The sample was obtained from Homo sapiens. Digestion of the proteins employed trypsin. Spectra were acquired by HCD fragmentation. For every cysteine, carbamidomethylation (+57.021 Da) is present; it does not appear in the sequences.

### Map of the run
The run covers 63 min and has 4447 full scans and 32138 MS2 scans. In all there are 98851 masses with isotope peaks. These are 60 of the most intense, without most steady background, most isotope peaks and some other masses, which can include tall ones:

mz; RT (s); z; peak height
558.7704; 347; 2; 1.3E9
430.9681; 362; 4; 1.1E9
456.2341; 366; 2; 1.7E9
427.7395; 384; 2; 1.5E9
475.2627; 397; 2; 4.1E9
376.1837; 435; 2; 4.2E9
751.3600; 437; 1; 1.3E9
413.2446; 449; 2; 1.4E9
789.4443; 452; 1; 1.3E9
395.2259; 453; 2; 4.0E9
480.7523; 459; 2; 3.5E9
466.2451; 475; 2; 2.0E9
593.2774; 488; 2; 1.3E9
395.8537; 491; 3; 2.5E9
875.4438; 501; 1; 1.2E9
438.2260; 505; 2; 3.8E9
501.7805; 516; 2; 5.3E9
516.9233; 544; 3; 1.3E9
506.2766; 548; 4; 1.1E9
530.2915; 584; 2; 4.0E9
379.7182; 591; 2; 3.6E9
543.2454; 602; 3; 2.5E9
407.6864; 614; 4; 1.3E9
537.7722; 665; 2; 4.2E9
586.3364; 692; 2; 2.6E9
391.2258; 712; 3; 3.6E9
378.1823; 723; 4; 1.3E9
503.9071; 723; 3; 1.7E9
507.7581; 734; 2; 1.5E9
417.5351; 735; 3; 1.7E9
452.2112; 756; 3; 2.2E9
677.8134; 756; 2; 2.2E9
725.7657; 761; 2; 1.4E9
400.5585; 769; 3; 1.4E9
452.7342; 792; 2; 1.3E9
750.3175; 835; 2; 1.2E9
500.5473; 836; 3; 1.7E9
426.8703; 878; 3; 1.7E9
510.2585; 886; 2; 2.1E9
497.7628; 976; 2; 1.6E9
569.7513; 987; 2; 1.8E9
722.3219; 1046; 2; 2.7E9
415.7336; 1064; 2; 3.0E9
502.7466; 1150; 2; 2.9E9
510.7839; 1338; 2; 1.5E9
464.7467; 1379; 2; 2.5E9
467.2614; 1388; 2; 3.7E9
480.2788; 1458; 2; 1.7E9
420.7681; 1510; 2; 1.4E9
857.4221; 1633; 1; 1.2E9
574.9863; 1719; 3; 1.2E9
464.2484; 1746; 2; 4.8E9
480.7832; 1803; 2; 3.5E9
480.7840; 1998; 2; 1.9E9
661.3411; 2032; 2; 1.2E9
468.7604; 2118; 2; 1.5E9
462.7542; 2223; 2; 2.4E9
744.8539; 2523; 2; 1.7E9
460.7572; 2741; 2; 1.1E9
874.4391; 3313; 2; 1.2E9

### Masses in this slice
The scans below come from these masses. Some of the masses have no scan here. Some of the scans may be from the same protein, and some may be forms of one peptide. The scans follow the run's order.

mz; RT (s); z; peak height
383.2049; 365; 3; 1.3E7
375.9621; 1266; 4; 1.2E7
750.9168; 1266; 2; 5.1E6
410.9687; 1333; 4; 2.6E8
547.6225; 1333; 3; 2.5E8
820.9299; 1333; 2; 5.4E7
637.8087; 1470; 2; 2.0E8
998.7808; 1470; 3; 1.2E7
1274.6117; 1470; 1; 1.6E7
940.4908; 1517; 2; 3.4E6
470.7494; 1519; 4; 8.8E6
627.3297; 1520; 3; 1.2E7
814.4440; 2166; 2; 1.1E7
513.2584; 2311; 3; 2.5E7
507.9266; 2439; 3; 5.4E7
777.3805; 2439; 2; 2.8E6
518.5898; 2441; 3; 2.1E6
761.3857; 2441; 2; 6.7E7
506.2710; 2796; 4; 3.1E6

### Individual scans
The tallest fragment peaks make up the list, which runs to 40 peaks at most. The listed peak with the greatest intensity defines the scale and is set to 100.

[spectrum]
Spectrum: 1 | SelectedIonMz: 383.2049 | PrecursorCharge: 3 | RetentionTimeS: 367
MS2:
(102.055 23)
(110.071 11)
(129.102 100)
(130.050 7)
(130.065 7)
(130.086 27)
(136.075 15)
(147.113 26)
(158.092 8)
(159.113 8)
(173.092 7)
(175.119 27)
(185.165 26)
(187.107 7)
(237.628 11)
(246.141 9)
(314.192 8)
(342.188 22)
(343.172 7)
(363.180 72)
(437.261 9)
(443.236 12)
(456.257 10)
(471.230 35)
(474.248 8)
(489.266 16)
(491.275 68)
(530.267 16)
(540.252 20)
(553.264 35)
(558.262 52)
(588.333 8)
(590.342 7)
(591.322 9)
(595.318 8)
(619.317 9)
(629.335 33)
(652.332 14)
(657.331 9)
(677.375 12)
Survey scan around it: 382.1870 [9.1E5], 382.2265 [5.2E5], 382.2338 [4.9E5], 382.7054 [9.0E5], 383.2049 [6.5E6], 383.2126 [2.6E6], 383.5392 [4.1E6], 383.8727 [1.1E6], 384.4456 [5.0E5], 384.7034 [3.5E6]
Call: RNAESVKGMR
Assignment confidence: very high, 99%
Runners-up: none
Protein: Myosin-6 (MYH6, P13533) (or a close relative)
Matched peaks: 102.055 = immonium E | 158.092 = y_1-NH3 | 159.113 = int. SV-CO | 175.119 = y_1 | 187.107 = int. SV | 237.628 = y_4-NH3 2+ | 246.141 = y_4 2+ | 314.192 = a_3 | 342.188 = b_3 | 363.180 = y_3 | 443.236 = a_4 | 471.230 = b_4 | 474.248 = y_4-NH3 | 491.275 = y_4 | 530.267 = a_5 | 540.252 = b_5-H2O | 558.262 = b_5 | 590.342 = y_5 | 629.335 = a_6 | 657.331 = b_6 | 677.375 = y_6

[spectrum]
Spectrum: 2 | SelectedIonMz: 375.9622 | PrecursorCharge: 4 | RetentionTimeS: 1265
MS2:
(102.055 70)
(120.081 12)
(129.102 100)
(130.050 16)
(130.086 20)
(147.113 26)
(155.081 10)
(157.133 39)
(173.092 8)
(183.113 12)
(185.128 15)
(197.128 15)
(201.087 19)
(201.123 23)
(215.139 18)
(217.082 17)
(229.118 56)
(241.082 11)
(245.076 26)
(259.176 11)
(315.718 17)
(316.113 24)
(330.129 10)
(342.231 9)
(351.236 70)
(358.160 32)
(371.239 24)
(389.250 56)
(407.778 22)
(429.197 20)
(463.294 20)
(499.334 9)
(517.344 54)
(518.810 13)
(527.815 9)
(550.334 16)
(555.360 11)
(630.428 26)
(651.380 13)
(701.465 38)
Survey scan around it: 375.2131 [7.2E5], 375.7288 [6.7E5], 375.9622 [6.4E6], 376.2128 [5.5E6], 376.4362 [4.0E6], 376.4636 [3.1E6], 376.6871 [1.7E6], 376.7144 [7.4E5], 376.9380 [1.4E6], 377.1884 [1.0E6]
Call: LDEAEQ(deam)LALKGGKK
Assignment confidence: low, 50%
Runners-up: LDEAEQ(deam)IALKGGKK (low, 50%)
Protein: Myosin-6 (MYH6, P13533) (or a close relative)
Matched peaks (best match): 102.055 = immonium E | 129.102 = y_1-H2O | 130.086 = y_1-NH3 | 147.113 = y_1 | 157.133 = int. LA-CO | 173.092 = int. EA-CO | 185.128 = int. LA | 201.087 = int. EA | 201.123 = a_2 | 217.082 = int. DE-CO | 229.118 = b_2 | 245.076 = int. DE | 259.176 = y_5 2+ | 315.718 = y_6 2+ | 316.113 = int. DEA | 330.129 = int. EAE | 351.236 = y_7 2+ | 358.160 = b_3 | 371.239 = y_4-H2O | 389.250 = y_4 | 407.778 = y_8 2+ | 429.197 = b_4 | 517.344 = y_5 | 527.815 = y_10-H2O 2+ | 630.428 = y_6 | 701.465 = y_7

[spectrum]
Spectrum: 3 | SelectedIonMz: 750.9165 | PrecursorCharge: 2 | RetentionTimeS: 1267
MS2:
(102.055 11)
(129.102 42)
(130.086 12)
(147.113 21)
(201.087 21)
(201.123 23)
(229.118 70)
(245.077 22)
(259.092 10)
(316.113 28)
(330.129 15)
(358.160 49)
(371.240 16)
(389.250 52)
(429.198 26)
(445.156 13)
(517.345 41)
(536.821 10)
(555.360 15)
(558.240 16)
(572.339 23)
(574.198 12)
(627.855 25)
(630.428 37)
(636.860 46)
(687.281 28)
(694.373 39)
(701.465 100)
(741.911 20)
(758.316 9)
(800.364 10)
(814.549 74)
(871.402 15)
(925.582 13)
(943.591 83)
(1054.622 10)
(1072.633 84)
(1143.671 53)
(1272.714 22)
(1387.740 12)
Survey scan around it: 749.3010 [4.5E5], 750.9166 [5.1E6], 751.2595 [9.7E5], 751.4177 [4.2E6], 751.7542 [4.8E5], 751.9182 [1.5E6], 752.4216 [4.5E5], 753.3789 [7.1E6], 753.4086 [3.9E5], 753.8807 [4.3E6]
Call: LDEAEQ(deam)LALKGGKK
Assignment confidence: low, 50%
Runners-up: LDEAEQ(deam)IALKGGKK (low, 50%)
Protein: Myosin-6 (MYH6, P13533) (or a close relative)
Matched peaks (best match): 102.055 = immonium E | 129.102 = y_1-H2O | 130.086 = y_1-NH3 | 147.113 = y_1 | 201.087 = int. EA | 201.123 = a_2 | 229.118 = b_2 | 245.077 = int. DE | 259.092 = int. EQ(deam) | 316.113 = int. DEA | 330.129 = int. EAE | 358.160 = b_3 | 371.240 = y_4-H2O | 389.250 = y_4 | 429.198 = b_4 | 445.156 = int. DEAE | 517.345 = y_5 | 536.821 = y_10 2+ | 558.240 = b_5 | 572.339 = y_11 2+ | 627.855 = y_12-H2O 2+ | 630.428 = y_6 | 636.860 = y_12 2+ | 687.281 = b_6 | 694.373 = y_13 2+ | 701.465 = y_7 | 741.911 = parent-H2O 2+ | 800.364 = b_7 | 814.549 = y_8 | 871.402 = b_8 | 943.591 = y_9 | 1054.622 = y_10-H2O | 1072.633 = y_10 | 1143.671 = y_11 | 1272.714 = y_12 | 1387.740 = y_13

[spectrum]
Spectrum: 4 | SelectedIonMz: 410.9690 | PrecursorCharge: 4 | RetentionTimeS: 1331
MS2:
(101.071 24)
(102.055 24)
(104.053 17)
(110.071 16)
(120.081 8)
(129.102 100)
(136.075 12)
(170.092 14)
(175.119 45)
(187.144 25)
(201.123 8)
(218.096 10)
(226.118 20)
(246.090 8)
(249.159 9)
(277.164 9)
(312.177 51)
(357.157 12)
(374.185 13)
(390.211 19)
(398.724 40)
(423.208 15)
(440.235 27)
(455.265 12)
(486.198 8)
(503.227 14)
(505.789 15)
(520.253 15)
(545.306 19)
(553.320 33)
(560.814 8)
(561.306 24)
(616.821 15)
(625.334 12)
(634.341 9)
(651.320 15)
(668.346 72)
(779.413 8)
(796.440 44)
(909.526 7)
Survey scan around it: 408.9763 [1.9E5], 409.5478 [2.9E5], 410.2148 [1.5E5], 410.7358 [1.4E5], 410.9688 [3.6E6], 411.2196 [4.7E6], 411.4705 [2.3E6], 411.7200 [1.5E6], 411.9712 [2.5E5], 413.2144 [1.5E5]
Call: KNMEQTIKDLQHR
Assignment confidence: very high, 99%
Runners-up: none
Protein: Myosin-6 (MYH6, P13533) (or a close relative)
Matched peaks: 101.071 = immonium Q | 102.055 = immonium E | 104.053 = immonium M | 110.071 = immonium H | 175.119 = y_1 | 218.096 = int. NM-CO | 226.118 = b_2-NH3 | 246.090 = int. NM | 277.164 = y_4 2+ | 312.177 = y_2 | 357.157 = b_3-NH3 | 374.185 = b_3 | 390.211 = y_6-NH3 2+ | 398.724 = y_6 2+ | 423.208 = b_7 2+ | 440.235 = y_3 | 455.265 = y_7 2+ | 486.198 = b_4-NH3 | 503.227 = b_4 | 505.789 = y_8 2+ | 553.320 = y_4 | 560.814 = y_9-H2O 2+ | 561.306 = y_9-NH3 2+ | 625.334 = y_10-H2O 2+ | 634.341 = y_10 2+ | 651.320 = y_5-NH3 | 668.346 = y_5 | 779.413 = y_6-NH3 | 796.440 = y_6 | 909.526 = y_7

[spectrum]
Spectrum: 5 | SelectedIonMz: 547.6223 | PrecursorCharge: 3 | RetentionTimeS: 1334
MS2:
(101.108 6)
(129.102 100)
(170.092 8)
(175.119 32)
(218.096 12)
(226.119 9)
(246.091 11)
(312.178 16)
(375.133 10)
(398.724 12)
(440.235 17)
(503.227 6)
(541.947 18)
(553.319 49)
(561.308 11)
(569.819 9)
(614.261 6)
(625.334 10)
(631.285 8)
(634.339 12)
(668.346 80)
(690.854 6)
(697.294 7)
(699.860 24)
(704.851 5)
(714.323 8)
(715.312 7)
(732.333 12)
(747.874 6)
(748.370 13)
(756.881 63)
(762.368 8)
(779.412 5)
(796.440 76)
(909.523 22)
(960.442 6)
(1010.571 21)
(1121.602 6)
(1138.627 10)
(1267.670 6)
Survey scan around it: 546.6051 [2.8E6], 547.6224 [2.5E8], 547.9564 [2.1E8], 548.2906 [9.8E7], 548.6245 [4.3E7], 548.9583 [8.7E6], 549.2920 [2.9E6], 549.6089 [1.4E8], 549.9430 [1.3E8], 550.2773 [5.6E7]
The same neutral mass as scan 4, at another charge and at about the same time. Recurring here: that scan's y_2, y_3, y_4, y_5, y_6, y_6 2+, y_7 and y_10 2+.
Call: KNMEQTIKDLQHR
Assignment confidence: very high, 99%
Runners-up: none
Protein: Myosin-6 (MYH6, P13533) (or a close relative)
Matched peaks: 101.108 = a_1 | 175.119 = y_1 | 218.096 = int. NM-CO | 226.119 = b_2-NH3 | 246.091 = int. NM | 312.178 = y_2 | 375.133 = int. NME | 398.724 = y_6 2+ | 440.235 = y_3 | 503.227 = b_4 | 541.947 = parent-NH3 3+ | 553.319 = y_4 | 561.308 = y_9-NH3 2+ | 569.819 = y_9 2+ | 614.261 = b_5-NH3 | 625.334 = y_10-H2O 2+ | 631.285 = b_5 | 634.339 = y_10 2+ | 668.346 = y_5 | 690.854 = y_11-H2O 2+ | 699.860 = y_11 2+ | 714.323 = b_6-H2O | 715.312 = b_6-NH3 | 732.333 = b_6 | 747.874 = y_12-H2O 2+ | 748.370 = y_12-NH3 2+ | 756.881 = y_12 2+ | 779.412 = y_6-NH3 | 796.440 = y_6 | 909.523 = y_7 | 1010.571 = y_8 | 1121.602 = y_9-NH3 | 1138.627 = y_9 | 1267.670 = y_10

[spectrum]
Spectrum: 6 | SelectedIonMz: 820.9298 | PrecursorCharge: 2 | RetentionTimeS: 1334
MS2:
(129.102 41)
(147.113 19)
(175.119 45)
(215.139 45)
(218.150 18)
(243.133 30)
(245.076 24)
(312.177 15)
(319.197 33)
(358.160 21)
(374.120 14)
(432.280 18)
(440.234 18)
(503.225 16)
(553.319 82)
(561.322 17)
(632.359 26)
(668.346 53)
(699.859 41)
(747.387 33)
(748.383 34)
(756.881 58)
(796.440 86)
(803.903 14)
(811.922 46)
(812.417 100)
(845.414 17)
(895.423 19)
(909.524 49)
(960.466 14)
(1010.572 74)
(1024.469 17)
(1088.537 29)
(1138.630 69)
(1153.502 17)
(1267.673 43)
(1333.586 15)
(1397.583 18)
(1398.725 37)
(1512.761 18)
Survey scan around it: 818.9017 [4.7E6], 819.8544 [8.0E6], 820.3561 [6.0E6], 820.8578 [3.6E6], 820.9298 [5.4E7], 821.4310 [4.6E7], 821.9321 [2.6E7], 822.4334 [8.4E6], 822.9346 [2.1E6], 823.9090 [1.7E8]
The same neutral mass as scan 5, in a different charge state and at about the same time. Recurring here: scan 5's y_5, y_6, y_7, y_8, y_9, y_10, y_11 2+ and y_12 2+.
Call: KNMEQTIKDLQHR
Assignment confidence: very high, 99%
Runners-up: none
Protein: Myosin-6 (MYH6, P13533) (or a close relative)
Matched peaks: 175.119 = y_1 | 215.139 = int. TI | 312.177 = y_2 | 358.160 = b_6-NH3 2+ | 440.234 = y_3 | 503.225 = b_4 | 553.319 = y_4 | 668.346 = y_5 | 699.859 = y_11 2+ | 756.881 = y_12 2+ | 796.440 = y_6 | 811.922 = parent-H2O 2+ | 812.417 = parent-NH3 2+ | 845.414 = b_7 | 909.524 = y_7 | 1010.572 = y_8 | 1088.537 = b_9 | 1138.630 = y_9 | 1267.673 = y_10 | 1512.761 = y_12
Probable co-eluting peptide: LEDEEEM(ox)NAELTAK/2 at m/z 819.36, with 147.113 = y_1 | 218.150 = y_2 | 243.133 = b_2 | 319.197 = y_3 | 432.280 = y_4 | 561.322 = y_5 | 632.359 = y_6

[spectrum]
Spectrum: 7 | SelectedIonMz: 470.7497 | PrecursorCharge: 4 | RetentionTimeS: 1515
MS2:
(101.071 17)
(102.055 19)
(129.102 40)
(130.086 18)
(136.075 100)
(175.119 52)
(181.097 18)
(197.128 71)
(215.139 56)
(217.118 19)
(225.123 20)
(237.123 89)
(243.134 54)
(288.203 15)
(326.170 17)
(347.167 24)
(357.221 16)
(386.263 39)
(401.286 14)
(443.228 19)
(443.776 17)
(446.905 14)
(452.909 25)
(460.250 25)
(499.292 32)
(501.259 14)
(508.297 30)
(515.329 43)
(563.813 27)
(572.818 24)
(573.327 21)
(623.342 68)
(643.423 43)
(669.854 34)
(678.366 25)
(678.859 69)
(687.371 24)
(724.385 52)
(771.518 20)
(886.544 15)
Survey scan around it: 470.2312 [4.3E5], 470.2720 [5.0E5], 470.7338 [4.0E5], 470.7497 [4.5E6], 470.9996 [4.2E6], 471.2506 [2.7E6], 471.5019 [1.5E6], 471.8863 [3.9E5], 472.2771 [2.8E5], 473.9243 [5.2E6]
Call: ELTYQTEEDKKNLLR
Assignment confidence: very high, 99%
Runners-up: none
Protein: Myosin-6 (MYH6, P13533)
Matched peaks: 101.071 = immonium Q | 102.055 = a_1 | 136.075 = immonium Y | 175.119 = y_1 | 215.139 = a_2 | 225.123 = b_2-H2O | 243.134 = b_2 | 288.203 = y_2 | 326.170 = b_3-H2O | 386.263 = y_6 2+ | 401.286 = y_3 | 443.776 = y_7 2+ | 499.292 = y_8-H2O 2+ | 508.297 = y_8 2+ | 515.329 = y_4 | 563.813 = y_9-H2O 2+ | 572.818 = y_9 2+ | 623.342 = y_10 2+ | 643.423 = y_5 | 678.366 = y_11-H2O 2+ | 678.859 = y_11-NH3 2+ | 687.371 = y_11 2+ | 771.518 = y_6 | 886.544 = y_7

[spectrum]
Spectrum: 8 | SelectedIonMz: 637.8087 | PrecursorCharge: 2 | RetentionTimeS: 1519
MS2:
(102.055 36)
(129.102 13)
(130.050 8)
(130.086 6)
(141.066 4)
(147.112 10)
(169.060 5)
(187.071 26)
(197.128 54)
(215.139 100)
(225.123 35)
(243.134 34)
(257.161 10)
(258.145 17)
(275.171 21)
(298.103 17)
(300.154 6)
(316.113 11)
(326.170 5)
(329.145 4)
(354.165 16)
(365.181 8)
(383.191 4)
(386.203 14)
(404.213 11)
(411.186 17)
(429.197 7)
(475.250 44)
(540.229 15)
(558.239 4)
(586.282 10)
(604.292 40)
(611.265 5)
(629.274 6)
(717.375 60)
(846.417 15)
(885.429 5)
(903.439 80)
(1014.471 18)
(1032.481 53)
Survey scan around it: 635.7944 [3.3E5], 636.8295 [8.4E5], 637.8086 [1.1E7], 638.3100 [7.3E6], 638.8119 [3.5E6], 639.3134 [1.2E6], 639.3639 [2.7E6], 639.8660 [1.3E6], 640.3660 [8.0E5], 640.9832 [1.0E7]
Call: ELEGELEAEQK
Assignment confidence: very high, 99%
Runners-up: none
Protein: Myosin-6 (MYH6, P13533)
Matched peaks: 102.055 = a_1 | 129.102 = y_1-H2O | 130.086 = y_1-NH3 | 147.112 = y_1 | 169.060 = int. EG-H2O | 187.071 = int. EG | 215.139 = a_2 | 225.123 = b_2-H2O | 243.134 = b_2 | 257.161 = y_2-H2O | 258.145 = y_2-NH3 | 275.171 = y_2 | 298.103 = int. EGE-H2O | 300.154 = int. LEG | 316.113 = int. EGE | 329.145 = int. AEQ | 354.165 = b_3-H2O | 386.203 = y_3-H2O | 404.213 = y_3 | 411.186 = b_4-H2O | 429.197 = b_4 | 475.250 = y_4 | 540.229 = b_5-H2O | 558.239 = b_5 | 586.282 = y_5-H2O | 604.292 = y_5 | 717.375 = y_6 | 846.417 = y_7 | 885.429 = y_8-H2O | 903.439 = y_8 | 1014.471 = y_9-H2O | 1032.481 = y_9

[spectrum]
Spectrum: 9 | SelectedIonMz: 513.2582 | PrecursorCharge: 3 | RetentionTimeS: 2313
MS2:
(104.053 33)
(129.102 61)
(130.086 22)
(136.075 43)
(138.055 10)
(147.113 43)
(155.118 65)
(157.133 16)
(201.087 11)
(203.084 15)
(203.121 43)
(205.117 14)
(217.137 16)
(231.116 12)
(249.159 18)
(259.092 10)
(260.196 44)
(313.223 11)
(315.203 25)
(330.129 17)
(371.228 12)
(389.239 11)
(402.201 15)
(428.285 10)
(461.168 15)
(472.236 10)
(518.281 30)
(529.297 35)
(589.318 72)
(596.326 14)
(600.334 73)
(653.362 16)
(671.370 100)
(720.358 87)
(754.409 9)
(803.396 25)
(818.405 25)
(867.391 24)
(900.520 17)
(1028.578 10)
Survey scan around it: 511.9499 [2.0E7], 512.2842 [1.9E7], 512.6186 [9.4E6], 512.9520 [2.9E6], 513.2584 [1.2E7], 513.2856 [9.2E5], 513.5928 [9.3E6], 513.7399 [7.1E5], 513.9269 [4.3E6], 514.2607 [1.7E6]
Call: KAITDAAM(ox)MAEELK
Assignment confidence: very high, 99%
Runners-up: none
Protein: Myosin-6 (MYH6, P13533) (or a close relative)
Matched peaks: 104.053 = immonium M | 129.102 = y_1-H2O | 130.086 = y_1-NH3 | 147.113 = y_1 | 201.087 = int. AE | 203.084 = int. MA | 259.092 = int. EE | 260.196 = y_2 | 313.223 = b_3 | 330.129 = int. AEE | 371.228 = y_3-H2O | 389.239 = y_3 | 461.168 = int. MAEE | 518.281 = y_4 | 529.297 = b_5 | 589.318 = y_5 | 600.334 = b_6 | 653.362 = b_7-H2O | 671.370 = b_7 | 720.358 = y_6 | 754.409 = b_8-CH4SO | 803.396 = y_7-CH4SO | 818.405 = b_8 | 867.391 = y_7

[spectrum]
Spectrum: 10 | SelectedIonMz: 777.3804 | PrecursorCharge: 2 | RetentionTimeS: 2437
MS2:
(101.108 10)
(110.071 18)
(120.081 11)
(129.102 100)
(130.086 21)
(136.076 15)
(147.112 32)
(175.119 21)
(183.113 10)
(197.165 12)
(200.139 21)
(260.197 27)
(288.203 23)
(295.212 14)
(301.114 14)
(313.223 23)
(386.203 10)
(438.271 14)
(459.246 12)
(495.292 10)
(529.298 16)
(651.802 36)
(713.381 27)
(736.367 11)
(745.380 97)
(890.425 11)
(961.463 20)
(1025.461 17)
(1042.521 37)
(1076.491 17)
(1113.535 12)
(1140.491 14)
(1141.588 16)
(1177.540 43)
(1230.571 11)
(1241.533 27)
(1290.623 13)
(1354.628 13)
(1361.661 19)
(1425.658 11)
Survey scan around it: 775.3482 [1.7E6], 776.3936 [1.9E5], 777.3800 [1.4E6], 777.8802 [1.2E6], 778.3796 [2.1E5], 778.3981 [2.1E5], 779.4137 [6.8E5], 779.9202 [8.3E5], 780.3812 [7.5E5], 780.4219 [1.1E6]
Compared with scan 9, the neutral mass is about 15.99 Da heavier. Shared peaks include that scan's b_3, b_5, y_1 and y_2.
Call: KAITDAAM(ox)M(ox)AEELK
Assignment confidence: very high, 99%
Runners-up: none
Protein: Myosin-6 (MYH6, P13533) (or a close relative)
Matched peaks: 101.108 = a_1 | 129.102 = y_1-H2O | 130.086 = y_1-NH3 | 147.112 = y_1 | 183.113 = b_2-NH3 | 200.139 = b_2 | 260.197 = y_2 | 295.212 = b_3-H2O | 313.223 = b_3 | 529.298 = b_5 | 745.380 = parent-CH4SO 2+ | 890.425 = y_8-CH4SO | 961.463 = y_9-CH4SO | 1025.461 = y_9 | 1076.491 = y_10-CH4SO | 1140.491 = y_10 | 1177.540 = y_11-CH4SO | 1230.571 = b_12-CH4SO | 1241.533 = y_11 | 1290.623 = y_12-CH4SO | 1354.628 = y_12 | 1361.661 = y_13-CH4SO | 1425.658 = y_13

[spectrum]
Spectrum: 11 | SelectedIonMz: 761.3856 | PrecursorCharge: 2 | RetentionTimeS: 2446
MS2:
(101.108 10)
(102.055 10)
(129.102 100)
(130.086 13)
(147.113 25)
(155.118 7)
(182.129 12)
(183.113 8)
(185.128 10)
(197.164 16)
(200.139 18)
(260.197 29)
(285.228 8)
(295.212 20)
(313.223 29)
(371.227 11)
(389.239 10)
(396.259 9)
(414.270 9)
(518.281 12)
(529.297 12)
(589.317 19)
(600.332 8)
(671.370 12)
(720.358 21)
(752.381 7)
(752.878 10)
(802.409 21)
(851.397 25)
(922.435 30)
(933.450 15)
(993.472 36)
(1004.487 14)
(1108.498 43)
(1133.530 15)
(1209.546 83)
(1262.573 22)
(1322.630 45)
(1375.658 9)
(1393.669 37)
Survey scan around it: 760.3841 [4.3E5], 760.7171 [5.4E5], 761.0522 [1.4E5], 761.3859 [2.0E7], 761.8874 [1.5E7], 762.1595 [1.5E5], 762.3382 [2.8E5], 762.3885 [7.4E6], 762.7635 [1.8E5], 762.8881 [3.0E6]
Compared with scan 9, the neutral mass is about 16.00 Da lighter. The peaks in common include that scan's b_6, b_7, y_1, y_2, y_3, y_4, y_5 and y_6. Moved by the same mass: that scan's b_8 to 802.409, y_7 to 851.397.
Call: KAITDAAMMAEELK
Assignment confidence: very high, 99%
Runners-up: none
Protein: Myosin-6 (MYH6, P13533) (or a close relative)
Matched peaks: 101.108 = a_1 | 102.055 = immonium E | 129.102 = y_1-H2O | 130.086 = y_1-NH3 | 147.113 = y_1 | 182.129 = b_2-H2O | 183.113 = b_2-NH3 | 185.128 = int. AI | 200.139 = b_2 | 260.197 = y_2 | 285.228 = a_3 | 295.212 = b_3-H2O | 313.223 = b_3 | 371.227 = y_3-H2O | 389.239 = y_3 | 396.259 = b_4-H2O | 414.270 = b_4 | 518.281 = y_4 | 529.297 = b_5 | 589.317 = y_5 | 600.332 = b_6 | 671.370 = b_7 | 720.358 = y_6 | 752.381 = parent-H2O 2+ | 752.878 = parent-NH3 2+ | 802.409 = b_8 | 851.397 = y_7 | 922.435 = y_8 | 933.450 = b_9 | 993.472 = y_9 | 1004.487 = b_10 | 1108.498 = y_10 | 1133.530 = b_11 | 1209.546 = y_11 | 1262.573 = b_12 | 1322.630 = y_12 | 1375.658 = b_13 | 1393.669 = y_13

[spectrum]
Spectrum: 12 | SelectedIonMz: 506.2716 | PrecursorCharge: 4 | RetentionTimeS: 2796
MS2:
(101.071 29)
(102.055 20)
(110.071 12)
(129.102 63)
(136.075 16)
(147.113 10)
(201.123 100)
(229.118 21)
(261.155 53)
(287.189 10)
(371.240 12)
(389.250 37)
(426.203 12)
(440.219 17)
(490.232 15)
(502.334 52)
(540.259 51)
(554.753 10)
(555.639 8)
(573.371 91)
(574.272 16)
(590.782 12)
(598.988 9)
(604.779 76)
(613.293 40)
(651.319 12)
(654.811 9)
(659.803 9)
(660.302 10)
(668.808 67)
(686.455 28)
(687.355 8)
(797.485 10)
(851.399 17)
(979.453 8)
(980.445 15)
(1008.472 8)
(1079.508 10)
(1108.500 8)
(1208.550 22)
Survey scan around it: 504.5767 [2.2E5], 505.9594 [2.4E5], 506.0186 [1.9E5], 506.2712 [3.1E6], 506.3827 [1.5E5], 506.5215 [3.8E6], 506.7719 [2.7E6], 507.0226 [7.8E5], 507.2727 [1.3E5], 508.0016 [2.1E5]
Call: DLQ(deam)HRLDEAEQLALKGGK
Assignment confidence: low, 50%
Runners-up: DLQ(deam)HRLDEAEQIALKGGK (low, 50%)
Protein: Myosin-6 (MYH6, P13533) (or a close relative)
Matched peaks (best match): 101.071 = immonium Q | 102.055 = immonium E | 110.071 = immonium H | 129.102 = y_1-H2O | 147.113 = y_1 | 201.123 = a_2 | 229.118 = b_2 | 261.155 = y_3 | 287.189 = y_6 2+ | 371.240 = y_4-H2O | 389.250 = y_4 | 440.219 = b_7 2+ | 502.334 = y_5 | 540.259 = b_9 2+ | 555.639 = y_15 3+ | 573.371 = y_6 | 604.779 = b_10 2+ | 651.319 = b_5 | 659.803 = b_11-H2O 2+ | 660.302 = b_11-NH3 2+ | 668.808 = b_11 2+ | 686.455 = y_7 | 797.485 = y_8-NH3 | 1008.472 = b_8 | 1079.508 = b_9 | 1208.550 = b_10

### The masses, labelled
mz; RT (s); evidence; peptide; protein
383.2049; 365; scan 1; RNAESVKGMR; MYH6 (or a close relative)
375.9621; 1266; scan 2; LDEAEQ(deam)LALKGGKK (I or L uncertain); MYH6 (or a close relative)
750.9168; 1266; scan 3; LDEAEQ(deam)LALKGGKK (I or L uncertain); MYH6 (or a close relative)
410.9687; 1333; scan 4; KNMEQTIKDLQHR; MYH6 (or a close relative)
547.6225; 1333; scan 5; KNMEQTIKDLQHR; MYH6 (or a close relative)
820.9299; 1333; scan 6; KNMEQTIKDLQHR; MYH6 (or a close relative)
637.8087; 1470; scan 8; ELEGELEAEQK; MYH6
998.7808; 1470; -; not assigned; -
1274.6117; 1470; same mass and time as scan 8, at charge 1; ELEGELEAEQK; MYH6
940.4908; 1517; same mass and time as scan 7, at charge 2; ELTYQTEEDKKNLLR; MYH6
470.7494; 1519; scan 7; ELTYQTEEDKKNLLR; MYH6
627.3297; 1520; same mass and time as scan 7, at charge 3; ELTYQTEEDKKNLLR; MYH6
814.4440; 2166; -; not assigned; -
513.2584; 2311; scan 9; KAITDAAM(ox)MAEELK; MYH6 (or a close relative)
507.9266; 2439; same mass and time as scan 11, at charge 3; KAITDAAMMAEELK; MYH6 (or a close relative)
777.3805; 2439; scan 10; KAITDAAM(ox)M(ox)AEELK; MYH6 (or a close relative)
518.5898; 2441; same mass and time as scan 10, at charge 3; KAITDAAM(ox)M(ox)AEELK; MYH6 (or a close relative)
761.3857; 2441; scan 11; KAITDAAMMAEELK; MYH6 (or a close relative)
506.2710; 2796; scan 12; DLQ(deam)HRLDEAEQLALKGGK (I or L uncertain); MYH6 (or a close relative)

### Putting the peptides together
- Scans 1, 2, 3, 4, 5, 6, 7, 8, 9, 10, 11 and 12: 7 peptides of Myosin-6 (MYH6, P13533). These scans cover residues 1759-1772, 1786-1812, 1823-1843 and 1851-1865 of its 1939 residues. 5 of the peptides could also come from a close relative.